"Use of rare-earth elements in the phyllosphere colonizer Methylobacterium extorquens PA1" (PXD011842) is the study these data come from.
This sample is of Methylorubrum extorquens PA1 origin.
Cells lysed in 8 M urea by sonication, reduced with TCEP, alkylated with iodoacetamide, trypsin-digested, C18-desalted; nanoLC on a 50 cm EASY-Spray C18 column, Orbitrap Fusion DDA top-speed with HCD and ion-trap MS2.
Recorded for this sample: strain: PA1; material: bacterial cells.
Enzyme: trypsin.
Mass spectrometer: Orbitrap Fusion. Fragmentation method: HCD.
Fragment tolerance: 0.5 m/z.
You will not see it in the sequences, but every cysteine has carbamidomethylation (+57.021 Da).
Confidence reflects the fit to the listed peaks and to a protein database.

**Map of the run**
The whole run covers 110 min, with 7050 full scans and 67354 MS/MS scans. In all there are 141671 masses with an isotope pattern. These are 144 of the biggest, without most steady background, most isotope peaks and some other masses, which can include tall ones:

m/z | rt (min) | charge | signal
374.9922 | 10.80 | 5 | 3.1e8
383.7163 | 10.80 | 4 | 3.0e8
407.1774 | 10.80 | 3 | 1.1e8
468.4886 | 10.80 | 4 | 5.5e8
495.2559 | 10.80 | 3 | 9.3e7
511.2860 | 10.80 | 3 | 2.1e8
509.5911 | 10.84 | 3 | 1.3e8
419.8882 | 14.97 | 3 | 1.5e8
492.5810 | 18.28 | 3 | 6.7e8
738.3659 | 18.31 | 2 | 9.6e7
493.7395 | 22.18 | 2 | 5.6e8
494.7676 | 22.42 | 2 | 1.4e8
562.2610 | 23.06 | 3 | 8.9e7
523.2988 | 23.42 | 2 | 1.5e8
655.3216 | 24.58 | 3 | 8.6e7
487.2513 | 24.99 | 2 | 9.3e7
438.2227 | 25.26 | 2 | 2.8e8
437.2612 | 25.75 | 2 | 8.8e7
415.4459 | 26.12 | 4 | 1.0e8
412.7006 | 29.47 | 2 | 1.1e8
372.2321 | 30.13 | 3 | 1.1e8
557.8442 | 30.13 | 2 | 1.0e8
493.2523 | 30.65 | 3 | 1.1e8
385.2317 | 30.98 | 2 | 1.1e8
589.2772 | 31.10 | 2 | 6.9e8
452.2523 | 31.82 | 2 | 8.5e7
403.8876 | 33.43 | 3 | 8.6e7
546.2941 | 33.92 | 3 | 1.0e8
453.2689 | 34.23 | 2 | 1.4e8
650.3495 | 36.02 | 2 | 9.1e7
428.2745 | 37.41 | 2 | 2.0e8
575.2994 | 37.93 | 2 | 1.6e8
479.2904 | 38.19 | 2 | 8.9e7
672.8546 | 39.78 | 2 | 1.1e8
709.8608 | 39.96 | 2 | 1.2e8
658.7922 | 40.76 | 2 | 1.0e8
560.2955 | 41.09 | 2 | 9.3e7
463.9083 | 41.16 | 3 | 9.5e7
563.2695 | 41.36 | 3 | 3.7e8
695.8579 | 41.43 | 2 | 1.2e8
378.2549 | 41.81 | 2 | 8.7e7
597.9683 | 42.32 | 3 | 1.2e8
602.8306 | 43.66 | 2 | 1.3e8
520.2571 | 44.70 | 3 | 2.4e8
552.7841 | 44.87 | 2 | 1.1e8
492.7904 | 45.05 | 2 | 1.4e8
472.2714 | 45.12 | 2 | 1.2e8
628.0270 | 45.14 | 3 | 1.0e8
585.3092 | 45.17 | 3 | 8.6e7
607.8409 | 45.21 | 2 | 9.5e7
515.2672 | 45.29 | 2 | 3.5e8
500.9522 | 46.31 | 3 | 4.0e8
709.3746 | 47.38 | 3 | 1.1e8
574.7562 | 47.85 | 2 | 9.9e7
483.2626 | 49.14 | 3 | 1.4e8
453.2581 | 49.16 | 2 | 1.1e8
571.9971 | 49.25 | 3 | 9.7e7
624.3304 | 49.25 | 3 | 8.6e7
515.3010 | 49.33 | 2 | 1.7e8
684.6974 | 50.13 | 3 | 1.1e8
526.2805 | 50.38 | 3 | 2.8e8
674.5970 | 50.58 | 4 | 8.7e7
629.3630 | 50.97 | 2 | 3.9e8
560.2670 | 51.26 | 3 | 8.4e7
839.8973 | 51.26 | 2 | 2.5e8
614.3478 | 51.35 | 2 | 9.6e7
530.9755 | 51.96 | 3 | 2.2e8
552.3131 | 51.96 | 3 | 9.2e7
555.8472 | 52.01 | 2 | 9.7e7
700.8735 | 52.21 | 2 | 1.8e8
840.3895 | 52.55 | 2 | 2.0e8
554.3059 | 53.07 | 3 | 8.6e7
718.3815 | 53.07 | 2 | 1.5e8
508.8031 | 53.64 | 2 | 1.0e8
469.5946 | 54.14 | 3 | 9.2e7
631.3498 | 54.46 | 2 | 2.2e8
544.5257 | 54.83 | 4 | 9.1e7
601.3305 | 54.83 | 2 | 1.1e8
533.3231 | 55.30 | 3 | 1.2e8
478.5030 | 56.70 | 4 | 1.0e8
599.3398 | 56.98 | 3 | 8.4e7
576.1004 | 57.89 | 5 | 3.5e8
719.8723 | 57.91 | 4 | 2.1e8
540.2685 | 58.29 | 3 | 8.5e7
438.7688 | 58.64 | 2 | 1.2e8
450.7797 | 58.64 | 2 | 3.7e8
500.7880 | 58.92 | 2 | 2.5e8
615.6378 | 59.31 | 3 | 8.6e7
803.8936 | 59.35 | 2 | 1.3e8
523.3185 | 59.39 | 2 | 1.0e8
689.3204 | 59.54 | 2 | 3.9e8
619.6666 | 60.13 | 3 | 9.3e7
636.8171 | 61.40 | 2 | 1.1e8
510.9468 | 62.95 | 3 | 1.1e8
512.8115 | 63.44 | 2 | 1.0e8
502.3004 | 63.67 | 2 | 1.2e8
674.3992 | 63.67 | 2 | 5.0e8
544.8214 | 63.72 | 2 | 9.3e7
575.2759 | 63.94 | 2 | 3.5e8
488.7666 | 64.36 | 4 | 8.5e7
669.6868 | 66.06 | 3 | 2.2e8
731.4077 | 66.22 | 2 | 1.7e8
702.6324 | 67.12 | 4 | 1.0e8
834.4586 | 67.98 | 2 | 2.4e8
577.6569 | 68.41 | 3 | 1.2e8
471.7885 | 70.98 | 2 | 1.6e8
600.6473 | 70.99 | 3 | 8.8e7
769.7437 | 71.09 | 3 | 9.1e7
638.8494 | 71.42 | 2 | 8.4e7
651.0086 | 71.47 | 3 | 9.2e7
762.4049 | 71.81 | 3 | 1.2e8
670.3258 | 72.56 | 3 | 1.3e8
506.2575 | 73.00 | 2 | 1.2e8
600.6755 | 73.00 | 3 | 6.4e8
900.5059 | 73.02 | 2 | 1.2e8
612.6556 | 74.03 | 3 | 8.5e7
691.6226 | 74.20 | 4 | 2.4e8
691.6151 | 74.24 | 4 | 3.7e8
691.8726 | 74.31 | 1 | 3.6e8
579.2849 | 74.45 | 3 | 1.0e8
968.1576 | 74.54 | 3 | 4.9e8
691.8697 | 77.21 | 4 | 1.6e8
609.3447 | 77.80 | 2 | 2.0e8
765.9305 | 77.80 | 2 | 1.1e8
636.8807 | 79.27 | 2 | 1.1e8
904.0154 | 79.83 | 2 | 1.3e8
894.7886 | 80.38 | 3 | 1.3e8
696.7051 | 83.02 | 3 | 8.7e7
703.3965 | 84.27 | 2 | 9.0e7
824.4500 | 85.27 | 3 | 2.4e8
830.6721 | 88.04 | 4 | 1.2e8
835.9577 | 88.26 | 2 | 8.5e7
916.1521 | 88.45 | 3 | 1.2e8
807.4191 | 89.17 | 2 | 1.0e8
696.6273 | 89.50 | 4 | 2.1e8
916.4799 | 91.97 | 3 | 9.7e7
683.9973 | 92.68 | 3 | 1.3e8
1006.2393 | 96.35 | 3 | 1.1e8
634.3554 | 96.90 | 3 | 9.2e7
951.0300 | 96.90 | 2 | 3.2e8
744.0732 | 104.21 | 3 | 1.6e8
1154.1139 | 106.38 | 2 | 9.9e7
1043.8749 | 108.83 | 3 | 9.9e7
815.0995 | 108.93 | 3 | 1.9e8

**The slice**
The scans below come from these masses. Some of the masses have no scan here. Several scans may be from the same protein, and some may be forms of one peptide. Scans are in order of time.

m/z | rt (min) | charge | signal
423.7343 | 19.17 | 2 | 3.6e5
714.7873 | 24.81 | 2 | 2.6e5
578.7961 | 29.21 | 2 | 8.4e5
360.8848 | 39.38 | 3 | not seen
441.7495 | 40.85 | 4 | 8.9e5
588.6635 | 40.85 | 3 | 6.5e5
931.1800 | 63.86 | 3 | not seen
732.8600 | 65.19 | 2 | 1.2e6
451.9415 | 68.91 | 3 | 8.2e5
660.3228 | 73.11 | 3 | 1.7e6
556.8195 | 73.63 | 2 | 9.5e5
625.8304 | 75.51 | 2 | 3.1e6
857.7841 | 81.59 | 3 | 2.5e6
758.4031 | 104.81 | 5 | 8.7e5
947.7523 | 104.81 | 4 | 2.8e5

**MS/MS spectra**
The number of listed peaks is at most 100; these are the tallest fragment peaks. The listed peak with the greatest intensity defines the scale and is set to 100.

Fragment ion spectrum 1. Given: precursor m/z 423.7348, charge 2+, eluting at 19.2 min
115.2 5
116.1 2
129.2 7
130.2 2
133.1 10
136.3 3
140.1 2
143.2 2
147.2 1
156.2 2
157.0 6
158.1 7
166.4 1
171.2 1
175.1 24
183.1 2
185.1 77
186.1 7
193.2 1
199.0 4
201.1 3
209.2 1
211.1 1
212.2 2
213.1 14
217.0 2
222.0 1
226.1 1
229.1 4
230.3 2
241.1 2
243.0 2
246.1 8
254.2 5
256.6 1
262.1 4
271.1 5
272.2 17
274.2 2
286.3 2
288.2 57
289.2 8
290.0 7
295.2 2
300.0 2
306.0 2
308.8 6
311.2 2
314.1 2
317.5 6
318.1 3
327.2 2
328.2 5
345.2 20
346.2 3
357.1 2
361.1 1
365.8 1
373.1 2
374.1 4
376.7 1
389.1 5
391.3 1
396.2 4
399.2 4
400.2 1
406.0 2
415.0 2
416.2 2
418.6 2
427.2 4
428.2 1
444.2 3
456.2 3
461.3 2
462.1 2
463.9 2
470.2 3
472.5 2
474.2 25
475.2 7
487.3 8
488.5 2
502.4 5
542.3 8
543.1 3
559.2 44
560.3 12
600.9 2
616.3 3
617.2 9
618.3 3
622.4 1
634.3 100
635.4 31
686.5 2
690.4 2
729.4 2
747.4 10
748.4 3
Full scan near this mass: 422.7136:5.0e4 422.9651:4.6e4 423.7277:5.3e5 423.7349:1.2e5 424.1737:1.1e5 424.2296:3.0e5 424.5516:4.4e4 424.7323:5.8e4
Fragment assignments: 175.1 y1 +R, 345.2 b3 +RMG, 444.2 b4 +V, 157.0 y1-H2O, 158.1 y1-NH3, 328.2 b3-NH3, 427.2 b4-NH3, 129.2 a1, 416.2 a4, 288.2 y2 or b2, 559.2 y5 or b5, 428.2 b4-NH3 iso1
Call: RMGVDIR
Match probability: 98%
Protein: Phytoene desaturase (crtI, A0AAX3WDA2, Methylorubrum extorquens)

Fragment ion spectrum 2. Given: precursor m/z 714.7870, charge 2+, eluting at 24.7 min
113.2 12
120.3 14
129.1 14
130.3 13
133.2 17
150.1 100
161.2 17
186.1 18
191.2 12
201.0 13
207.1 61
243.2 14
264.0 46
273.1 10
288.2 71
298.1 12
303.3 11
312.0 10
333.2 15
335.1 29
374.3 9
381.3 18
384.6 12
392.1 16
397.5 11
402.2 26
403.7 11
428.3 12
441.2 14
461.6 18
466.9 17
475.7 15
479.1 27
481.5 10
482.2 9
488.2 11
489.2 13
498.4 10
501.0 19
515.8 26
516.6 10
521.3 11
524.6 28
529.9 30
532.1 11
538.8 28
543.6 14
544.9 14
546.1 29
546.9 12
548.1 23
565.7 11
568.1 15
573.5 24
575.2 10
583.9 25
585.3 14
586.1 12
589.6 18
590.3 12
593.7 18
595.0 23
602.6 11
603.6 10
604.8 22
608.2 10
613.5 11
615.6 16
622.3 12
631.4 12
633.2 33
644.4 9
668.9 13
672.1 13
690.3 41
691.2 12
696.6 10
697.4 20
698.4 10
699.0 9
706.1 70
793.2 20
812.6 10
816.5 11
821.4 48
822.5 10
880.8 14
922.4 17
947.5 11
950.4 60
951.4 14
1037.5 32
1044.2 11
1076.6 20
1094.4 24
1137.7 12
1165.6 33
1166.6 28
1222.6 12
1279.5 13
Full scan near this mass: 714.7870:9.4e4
Fragment assignments: 150.1 y1 +M, 207.1 y2 +G, 264.0 y3 +G, 335.1 y4 +A, 392.1 y5 +G, 479.1 y6 +S, 608.2 y7 +E, 288.2 b2 +RM, 402.2 b3 +N, 489.2 b4 +S, 546.1 b5 +G, 633.2 b6 +S, 690.3 b7 +G, 821.4 b8 +M, 950.4 b9 +E, 1037.5 b10 +S, 1094.4 b11 +G, 1165.6 b12 +A, 1222.6 b13 +G, 1279.5 b14 +G, 129.1 a1, 374.3 a3 or y5-H2O, 706.1 precursor-H2O++, 691.2 b7 iso1, 822.5 b8 iso1, 951.4 b9 iso1, 1166.6 b12 iso1
Call: RMNSGSGMESGAGGM
Match probability: 99%
Protein: Pentapeptide MXKDX repeat protein (BK022_24300, A0A1S1P0P4, Methylorubrum extorquens)

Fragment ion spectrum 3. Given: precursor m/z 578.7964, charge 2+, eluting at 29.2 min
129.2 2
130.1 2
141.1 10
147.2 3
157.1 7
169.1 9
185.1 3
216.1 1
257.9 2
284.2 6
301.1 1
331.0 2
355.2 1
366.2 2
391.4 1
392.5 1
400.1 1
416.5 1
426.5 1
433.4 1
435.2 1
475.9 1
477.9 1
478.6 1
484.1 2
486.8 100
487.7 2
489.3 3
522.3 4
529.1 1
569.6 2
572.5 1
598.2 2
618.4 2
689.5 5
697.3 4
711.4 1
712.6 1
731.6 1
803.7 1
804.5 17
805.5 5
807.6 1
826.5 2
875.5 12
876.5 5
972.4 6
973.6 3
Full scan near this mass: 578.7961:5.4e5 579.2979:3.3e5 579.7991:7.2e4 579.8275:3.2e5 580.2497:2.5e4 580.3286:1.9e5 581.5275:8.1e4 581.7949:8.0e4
Fragment assignments: 147.2 y1 +K, 489.3 y4 +NVE, 689.5 y6 +AE, 804.5 y7 +D, 875.5 y8 +A, 972.4 y9 +P, 486.8 y9++, 185.1 b2 +LA, 129.2 y1-H2O, 157.1 a2, 805.5 y7 iso1, 876.5 y8 iso1, 973.6 y9 iso1
Call: LAPADAENVEK
Match probability: 99%
Protein: Phytoene desaturase (crtI, A0AAX3WDA2, Methylorubrum extorquens)

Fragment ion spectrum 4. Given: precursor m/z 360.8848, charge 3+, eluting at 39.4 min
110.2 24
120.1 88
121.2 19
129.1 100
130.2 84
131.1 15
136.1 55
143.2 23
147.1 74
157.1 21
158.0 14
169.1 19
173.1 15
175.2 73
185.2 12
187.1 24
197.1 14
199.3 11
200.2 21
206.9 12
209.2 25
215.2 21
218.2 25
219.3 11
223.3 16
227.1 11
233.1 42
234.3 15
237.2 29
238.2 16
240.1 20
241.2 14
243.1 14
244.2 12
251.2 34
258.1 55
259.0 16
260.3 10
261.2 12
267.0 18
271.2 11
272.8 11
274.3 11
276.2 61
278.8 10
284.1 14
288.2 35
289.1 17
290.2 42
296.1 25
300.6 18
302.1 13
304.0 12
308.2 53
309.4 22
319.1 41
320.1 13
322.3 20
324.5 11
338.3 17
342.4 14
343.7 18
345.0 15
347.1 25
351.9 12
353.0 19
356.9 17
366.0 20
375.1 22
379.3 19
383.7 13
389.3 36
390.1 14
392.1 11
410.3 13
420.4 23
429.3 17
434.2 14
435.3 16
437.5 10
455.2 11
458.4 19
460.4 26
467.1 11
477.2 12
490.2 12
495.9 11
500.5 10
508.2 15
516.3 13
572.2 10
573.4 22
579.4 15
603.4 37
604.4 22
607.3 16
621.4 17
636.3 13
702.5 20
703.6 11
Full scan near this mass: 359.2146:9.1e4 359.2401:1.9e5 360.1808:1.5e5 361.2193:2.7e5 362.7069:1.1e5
Fragment assignments: 147.1 y1 +K, 276.2 y2 +E, 389.3 y3 +I, 603.4 y5 +TL, 702.5 y6 +V, 351.9 y6++, 420.4 y7++ +H, 129.1 b2 +AG, 379.3 b4 +LH, 290.2 b6++ +VT, 110.2 H immonium, 703.6 y6 iso1
Call: AGLHVTLIEK
Match probability: 99%
Protein: Phytoene desaturase (crtI, A0AAX3WDA2, Methylorubrum extorquens)

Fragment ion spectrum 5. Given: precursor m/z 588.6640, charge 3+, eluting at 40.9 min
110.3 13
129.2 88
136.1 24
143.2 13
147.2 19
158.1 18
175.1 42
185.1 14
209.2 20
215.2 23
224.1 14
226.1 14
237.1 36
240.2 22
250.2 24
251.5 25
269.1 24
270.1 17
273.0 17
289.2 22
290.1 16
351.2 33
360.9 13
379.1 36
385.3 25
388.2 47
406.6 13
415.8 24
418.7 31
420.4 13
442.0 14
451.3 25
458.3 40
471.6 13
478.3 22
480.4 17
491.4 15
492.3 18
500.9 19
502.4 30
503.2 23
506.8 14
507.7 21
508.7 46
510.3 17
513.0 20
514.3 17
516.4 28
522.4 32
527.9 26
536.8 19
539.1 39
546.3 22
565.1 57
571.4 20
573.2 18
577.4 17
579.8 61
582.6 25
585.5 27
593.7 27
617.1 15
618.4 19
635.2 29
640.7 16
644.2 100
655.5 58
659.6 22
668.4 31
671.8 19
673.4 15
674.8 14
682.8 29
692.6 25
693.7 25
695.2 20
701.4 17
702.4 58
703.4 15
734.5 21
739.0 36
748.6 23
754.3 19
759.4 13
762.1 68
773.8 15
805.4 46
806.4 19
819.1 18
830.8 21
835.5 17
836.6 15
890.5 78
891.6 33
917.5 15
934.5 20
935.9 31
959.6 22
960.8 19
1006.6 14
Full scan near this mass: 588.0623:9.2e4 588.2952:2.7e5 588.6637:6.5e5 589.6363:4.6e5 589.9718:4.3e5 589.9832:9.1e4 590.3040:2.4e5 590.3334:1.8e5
Relative to scan 4, the neutral mass is about 683.34 Da heavier. The peaks in common include scan 4's b2 and b4. Moved by the same mass, divided by the ion's charge: that scan's y7++ to 762.1 (y14++ here).
Fragment assignments: 175.1 y1 +R, 289.2 y3 +GG, 388.2 y4 +V, 516.4 y5 +Q, 702.4 y7 +DA, 415.8 y8++ +K, 480.4 y9++ +E, 536.8 y10++ +I, 644.2 y12++ +TL, 762.1 y14++ +HV, 565.1 y16+++ +GL, 129.2 b2 +AG, 379.1 b4 +LH, 478.3 b5 +V, 805.4 b8 +TLI, 934.5 b9 +E, 224.1 b3-H2O, 703.4 y7 iso1, 806.4 b8 iso1
Call: AGLHVTLIEKDAQVGGR
Match probability: 99%
Protein: Phytoene desaturase (crtI, A0AAX3WDA2, Methylorubrum extorquens)

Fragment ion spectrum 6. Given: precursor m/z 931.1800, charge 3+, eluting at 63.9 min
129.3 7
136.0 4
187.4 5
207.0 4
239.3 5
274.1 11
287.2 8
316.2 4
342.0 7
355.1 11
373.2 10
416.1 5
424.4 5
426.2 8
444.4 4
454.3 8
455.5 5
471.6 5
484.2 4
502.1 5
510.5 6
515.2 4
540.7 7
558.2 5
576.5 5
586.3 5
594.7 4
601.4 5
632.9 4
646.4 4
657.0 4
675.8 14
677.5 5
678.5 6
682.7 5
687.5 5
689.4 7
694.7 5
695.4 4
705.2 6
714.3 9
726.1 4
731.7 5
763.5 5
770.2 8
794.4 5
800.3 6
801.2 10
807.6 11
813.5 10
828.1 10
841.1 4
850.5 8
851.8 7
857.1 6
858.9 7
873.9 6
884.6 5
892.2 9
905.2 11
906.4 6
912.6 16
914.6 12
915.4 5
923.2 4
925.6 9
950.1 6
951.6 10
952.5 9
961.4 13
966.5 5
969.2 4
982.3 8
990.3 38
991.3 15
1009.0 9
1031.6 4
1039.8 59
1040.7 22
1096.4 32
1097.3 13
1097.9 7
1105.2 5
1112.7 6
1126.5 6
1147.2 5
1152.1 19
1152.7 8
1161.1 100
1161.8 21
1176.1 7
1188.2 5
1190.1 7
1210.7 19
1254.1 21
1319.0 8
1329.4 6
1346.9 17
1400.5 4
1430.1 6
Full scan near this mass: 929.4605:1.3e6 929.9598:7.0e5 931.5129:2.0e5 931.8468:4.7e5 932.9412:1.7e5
Fragment assignments: no ion series assigned
Call: none found

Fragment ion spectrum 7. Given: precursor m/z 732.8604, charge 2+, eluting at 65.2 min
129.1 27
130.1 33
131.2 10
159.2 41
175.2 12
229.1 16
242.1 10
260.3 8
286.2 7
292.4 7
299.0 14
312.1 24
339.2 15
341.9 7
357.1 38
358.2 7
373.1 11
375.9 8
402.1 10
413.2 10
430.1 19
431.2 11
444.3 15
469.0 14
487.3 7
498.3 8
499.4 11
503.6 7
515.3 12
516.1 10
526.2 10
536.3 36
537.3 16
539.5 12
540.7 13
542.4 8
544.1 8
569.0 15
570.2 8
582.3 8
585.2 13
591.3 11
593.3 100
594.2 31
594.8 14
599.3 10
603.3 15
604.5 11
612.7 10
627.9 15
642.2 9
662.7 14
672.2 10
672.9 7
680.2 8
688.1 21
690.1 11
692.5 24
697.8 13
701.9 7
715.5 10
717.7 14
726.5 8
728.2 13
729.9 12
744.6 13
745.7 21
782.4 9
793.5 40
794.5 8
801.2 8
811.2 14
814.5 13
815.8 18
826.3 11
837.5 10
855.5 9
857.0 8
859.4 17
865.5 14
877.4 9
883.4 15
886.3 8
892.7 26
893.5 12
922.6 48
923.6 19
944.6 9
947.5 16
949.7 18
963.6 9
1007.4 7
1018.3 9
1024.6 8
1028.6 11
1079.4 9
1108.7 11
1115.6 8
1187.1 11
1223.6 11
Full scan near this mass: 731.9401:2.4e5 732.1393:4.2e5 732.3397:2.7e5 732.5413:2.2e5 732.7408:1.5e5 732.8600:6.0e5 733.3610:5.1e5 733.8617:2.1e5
Fragment assignments: 175.2 y1 +R, 536.3 y4 +PTY, 593.3 y5 +G, 692.5 y6 +V, 793.5 y7 +T, 922.6 y8 +E, 1108.7 y9 +W, 1223.6 y10 +D, 129.1 b2 +AG, 242.1 b3 +I, 357.1 b4 +D, 672.2 b6 +WE, 339.2 b4-H2O, 515.3 a5, 159.2 W immonium, 358.2 b4 iso1, 537.3 y4 iso1, 594.2 y5 iso1, 794.5 y7 iso1, 923.6 y8 iso1
Call: AGIDWETVGPTYR
Match probability: 99%
Protein: Phytoene desaturase (crtI, A0AAX3WDA2, Methylorubrum extorquens)

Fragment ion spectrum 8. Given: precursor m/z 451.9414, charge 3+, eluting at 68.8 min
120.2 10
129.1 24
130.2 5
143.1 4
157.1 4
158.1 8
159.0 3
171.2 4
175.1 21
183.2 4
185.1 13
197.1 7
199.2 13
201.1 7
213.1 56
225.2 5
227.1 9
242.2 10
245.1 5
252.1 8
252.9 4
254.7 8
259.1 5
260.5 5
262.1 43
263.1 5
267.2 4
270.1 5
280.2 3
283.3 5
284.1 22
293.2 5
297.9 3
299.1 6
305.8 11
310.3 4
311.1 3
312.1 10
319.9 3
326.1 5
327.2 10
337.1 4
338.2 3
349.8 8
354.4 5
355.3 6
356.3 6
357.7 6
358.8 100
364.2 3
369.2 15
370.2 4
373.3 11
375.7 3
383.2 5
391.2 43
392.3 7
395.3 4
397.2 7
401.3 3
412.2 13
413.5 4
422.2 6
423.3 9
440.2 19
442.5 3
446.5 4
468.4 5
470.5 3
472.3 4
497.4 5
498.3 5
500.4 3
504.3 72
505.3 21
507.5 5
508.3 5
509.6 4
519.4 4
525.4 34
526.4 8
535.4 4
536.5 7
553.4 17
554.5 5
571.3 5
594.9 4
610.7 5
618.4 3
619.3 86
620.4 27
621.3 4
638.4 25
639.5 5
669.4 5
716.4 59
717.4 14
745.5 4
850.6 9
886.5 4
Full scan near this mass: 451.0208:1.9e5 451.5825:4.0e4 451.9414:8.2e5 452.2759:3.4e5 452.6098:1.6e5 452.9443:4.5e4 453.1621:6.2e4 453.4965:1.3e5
Fragment assignments: 175.1 y1 +R, 262.1 y2 +S, 391.2 y3 +E, 504.3 y4 +I, 619.3 y5 +D, 716.4 y6 +P, 358.8 y6++, 886.5 y8 +GL, 242.2 b2 +LK, 355.3 b3 +L, 468.4 b4 +L, 525.4 b5 +G, 638.4 b6 +L, 850.6 b8 +PD, 157.1 y1-H2O, 349.8 y6-H2O++, 225.2 b2-NH3, 327.2 a3, 392.3 y3 iso1, 505.3 y4 iso1, 526.4 b5 iso1, 620.4 y5 iso1, 639.5 b6 iso1, 717.4 y6 iso1
Call: LKLLGLPDIESR
Match probability: 98%
Protein: Phytoene desaturase (crtI, A0AAX3WDA2, Methylorubrum extorquens)

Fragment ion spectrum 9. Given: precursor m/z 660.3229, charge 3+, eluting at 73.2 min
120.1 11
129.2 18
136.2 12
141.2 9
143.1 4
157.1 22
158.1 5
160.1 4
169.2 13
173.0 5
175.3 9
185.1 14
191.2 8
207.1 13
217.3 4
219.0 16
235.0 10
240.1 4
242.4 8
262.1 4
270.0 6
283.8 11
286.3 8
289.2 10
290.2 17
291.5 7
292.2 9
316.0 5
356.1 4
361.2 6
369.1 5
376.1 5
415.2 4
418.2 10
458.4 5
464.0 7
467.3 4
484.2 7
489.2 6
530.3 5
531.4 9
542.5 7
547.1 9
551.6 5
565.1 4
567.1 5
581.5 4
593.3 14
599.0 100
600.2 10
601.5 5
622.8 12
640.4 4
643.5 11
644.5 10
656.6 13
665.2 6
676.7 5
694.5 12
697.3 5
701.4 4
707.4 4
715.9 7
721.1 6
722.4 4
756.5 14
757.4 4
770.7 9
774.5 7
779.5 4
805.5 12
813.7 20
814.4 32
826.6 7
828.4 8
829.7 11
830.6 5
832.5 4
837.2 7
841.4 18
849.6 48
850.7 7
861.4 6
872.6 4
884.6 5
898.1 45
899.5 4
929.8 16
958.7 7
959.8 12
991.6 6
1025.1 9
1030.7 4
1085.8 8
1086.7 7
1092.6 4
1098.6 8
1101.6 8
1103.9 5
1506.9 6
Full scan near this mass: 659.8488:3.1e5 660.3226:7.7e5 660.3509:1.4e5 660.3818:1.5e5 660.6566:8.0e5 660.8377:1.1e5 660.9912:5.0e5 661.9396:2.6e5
Fragment assignments: 175.3 y1 +R, 289.2 y2 +N, 418.2 y3 +E, 547.1 y4 +E, 694.5 y5 +F, 841.4 y6 +F, 1098.6 y8 +EK, 656.6 y10++ +NV, 721.1 y11++ +E, 756.5 y12++ +A, 813.7 y13++ +D, 849.6 y14++ +A, 898.1 y15++ +P, 622.8 y16+++ +A, 185.1 b2 +LA, 643.5 b12++, 530.3 y4-NH3, 157.1 a2 or y1-H2O, 599.0 y15+++ or y9++, 120.1 F immonium
Call: LAPADAENVEKFFEENR
Match probability: 99%
Protein: Phytoene desaturase (crtI, A0AAX3WDA2, Methylorubrum extorquens)

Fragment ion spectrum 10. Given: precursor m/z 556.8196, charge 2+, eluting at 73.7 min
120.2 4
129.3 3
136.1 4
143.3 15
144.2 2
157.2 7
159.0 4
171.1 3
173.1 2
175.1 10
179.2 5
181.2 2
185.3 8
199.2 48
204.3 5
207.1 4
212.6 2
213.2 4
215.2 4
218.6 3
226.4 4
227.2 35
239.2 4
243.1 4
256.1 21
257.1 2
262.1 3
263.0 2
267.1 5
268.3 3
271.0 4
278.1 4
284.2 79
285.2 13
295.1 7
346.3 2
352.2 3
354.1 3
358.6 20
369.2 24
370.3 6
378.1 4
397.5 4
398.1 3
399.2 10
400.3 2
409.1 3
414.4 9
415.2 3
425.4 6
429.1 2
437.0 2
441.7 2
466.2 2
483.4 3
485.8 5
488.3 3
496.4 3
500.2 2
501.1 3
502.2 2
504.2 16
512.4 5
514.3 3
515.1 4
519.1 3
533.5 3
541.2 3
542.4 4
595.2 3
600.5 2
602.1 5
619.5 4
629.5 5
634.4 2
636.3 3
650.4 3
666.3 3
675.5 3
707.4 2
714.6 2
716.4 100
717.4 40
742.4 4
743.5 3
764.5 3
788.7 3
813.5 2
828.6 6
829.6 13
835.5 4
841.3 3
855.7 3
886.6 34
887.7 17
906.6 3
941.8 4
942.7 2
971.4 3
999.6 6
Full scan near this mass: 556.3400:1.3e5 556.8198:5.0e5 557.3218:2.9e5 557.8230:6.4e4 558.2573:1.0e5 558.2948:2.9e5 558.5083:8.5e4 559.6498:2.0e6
Relative to scan 8, this peptide measures about 241.18 Da lighter. Shared peaks include scan 8's y1, y2, y4, y6, y6++ and y8. Moved by the same mass: scan 8's b4 to 227.2 (b2 here), b5 to 284.2 (b3 here).
Fragment assignments: 175.1 y1 +R, 262.1 y2 +S, 504.2 y4 +IE, 716.4 y6 +PD, 358.6 y6++, 829.6 y7 +L, 886.6 y8 +G, 999.6 y9 +L, 227.2 b2 +LL, 284.2 b3 +G, 199.2 a2, 256.1 a3, 369.2 a4, 717.4 y6 iso1, 887.7 y8 iso1
Call: LLGLPDIESR
Match probability: 99%
Protein: Phytoene desaturase (crtI, A0AAX3WDA2, Methylorubrum extorquens)

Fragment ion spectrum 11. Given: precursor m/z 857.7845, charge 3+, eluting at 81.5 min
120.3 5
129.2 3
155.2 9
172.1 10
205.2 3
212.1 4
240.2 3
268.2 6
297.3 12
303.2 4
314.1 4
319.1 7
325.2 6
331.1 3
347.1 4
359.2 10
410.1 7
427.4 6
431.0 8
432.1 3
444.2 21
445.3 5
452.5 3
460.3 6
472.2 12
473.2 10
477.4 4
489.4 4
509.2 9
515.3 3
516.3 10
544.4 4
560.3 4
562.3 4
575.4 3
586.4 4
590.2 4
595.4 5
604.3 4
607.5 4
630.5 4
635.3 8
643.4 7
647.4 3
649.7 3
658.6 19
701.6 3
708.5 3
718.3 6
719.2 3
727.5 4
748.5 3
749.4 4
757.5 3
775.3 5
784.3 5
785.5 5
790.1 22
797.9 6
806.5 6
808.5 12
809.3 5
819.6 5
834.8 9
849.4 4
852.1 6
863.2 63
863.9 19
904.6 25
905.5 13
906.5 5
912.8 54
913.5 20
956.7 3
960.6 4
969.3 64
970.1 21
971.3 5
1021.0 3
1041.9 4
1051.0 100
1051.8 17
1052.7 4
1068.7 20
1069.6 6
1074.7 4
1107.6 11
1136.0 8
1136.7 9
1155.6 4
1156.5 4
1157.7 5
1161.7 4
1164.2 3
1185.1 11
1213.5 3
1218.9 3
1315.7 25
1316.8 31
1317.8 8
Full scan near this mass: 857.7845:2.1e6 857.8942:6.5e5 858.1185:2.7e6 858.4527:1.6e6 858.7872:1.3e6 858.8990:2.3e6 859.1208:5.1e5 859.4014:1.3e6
Fragment assignments: 303.2 y3 +GAR, 595.4 y5 +YE, 708.5 y6 +I, 509.2 y9++ +LPV, 1074.7 y10 +G, 1161.7 y11 +S, 1315.7 y13 +PG, 658.6 y13++, 863.2 y18++, 912.8 y19++ +V, 969.3 y20++ +L, 1051.0 y21++ +Y, 1136.0 y23++ +GL, 790.1 y24+++ +P, 205.2 b2 +FG, 359.2 b4 +PG, 472.2 b5 +L, 635.3 b6 +Y, 748.5 b7 +L, 749.4 b16++, 834.8 y17++ or b18++, 904.6 b9 or y8
Call: FGPGLYLVGGGTHPGSGLPVIYEGAR
Match probability: 99%
Protein: Phytoene desaturase (crtI, A0AAX3WDA2, Methylorubrum extorquens)

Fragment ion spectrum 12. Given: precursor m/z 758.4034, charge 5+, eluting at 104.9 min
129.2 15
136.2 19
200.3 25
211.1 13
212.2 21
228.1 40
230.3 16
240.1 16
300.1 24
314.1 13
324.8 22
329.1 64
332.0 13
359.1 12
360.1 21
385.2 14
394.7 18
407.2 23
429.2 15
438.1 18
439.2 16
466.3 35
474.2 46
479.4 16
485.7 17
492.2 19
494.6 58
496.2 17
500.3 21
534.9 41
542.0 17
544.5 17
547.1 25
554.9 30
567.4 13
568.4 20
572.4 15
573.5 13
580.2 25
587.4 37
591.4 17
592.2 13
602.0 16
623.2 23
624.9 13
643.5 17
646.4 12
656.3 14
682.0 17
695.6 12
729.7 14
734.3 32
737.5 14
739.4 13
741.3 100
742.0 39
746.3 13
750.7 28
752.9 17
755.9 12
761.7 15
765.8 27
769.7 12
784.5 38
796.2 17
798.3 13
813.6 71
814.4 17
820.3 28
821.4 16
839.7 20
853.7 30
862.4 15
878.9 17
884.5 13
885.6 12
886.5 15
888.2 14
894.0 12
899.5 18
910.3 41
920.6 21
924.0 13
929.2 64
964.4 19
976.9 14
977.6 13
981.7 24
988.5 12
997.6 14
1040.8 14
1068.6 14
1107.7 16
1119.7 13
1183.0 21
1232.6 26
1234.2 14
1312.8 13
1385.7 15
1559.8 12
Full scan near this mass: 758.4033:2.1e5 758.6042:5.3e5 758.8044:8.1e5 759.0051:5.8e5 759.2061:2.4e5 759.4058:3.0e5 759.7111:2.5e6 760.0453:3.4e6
Fragment assignments: 329.1 y3 +PGR, 466.3 y4 +H, 813.6 y7 +PHL, 407.2 y7++, 997.6 y9 +AL, 1068.6 y10 +A, 534.9 y10++, 1312.8 y12 +ML, 784.5 y15++ +SPA, 929.2 y18++ +SMA, 228.1 b2 +LN, 862.4 b7, 1232.6 b10 +LEQ, 910.3 b15++, 136.2 Y immonium, 814.4 y7 iso1
Call: LNYFKPVLEQPFDNILSMASPAMLAALPHLHPGR
Match probability: 99%
Protein: Phytoene desaturase (crtI, A0AAX3WDA2, Methylorubrum extorquens)

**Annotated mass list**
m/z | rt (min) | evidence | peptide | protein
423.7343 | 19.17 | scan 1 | RMGVDIR | crtI
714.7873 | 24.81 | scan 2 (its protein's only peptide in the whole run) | RMNSGSGMESGAGGM | Pentapeptide MXKDX repeat protein (A0A1S1P0P4) (rests on one peptide)
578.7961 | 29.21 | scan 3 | LAPADAENVEK | crtI
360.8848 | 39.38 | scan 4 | AGLHVTLIEK | crtI
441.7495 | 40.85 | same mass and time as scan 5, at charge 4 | AGLHVTLIEKDAQVGGR | crtI
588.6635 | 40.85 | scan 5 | AGLHVTLIEKDAQVGGR | crtI
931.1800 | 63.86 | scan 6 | not assigned | -
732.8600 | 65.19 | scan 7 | AGIDWETVGPTYR | crtI
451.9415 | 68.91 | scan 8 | LKLLGLPDIESR | crtI
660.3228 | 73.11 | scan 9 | LAPADAENVEKFFEENR | crtI
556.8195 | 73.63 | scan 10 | LLGLPDIESR | crtI
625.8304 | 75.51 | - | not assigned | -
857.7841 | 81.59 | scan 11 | FGPGLYLVGGGTHPGSGLPVIYEGAR | crtI
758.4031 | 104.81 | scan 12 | LNYFKPVLEQPFDNILSMASPAMLAALPHLHPGR | crtI
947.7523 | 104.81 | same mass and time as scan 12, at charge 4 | LNYFKPVLEQPFDNILSMASPAMLAALPHLHPGR | crtI

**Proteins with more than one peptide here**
- Scans 1, 3, 4, 5, 7, 8, 9, 10, 11 and 12: 10 peptides of Phytoene desaturase (crtI, A0AAX3WDA2, Methylorubrum extorquens). These scans cover residues 35-51, 130-146, 149-182, 251-257, 398-410, 417-428 and 470-495 of its 530 residues.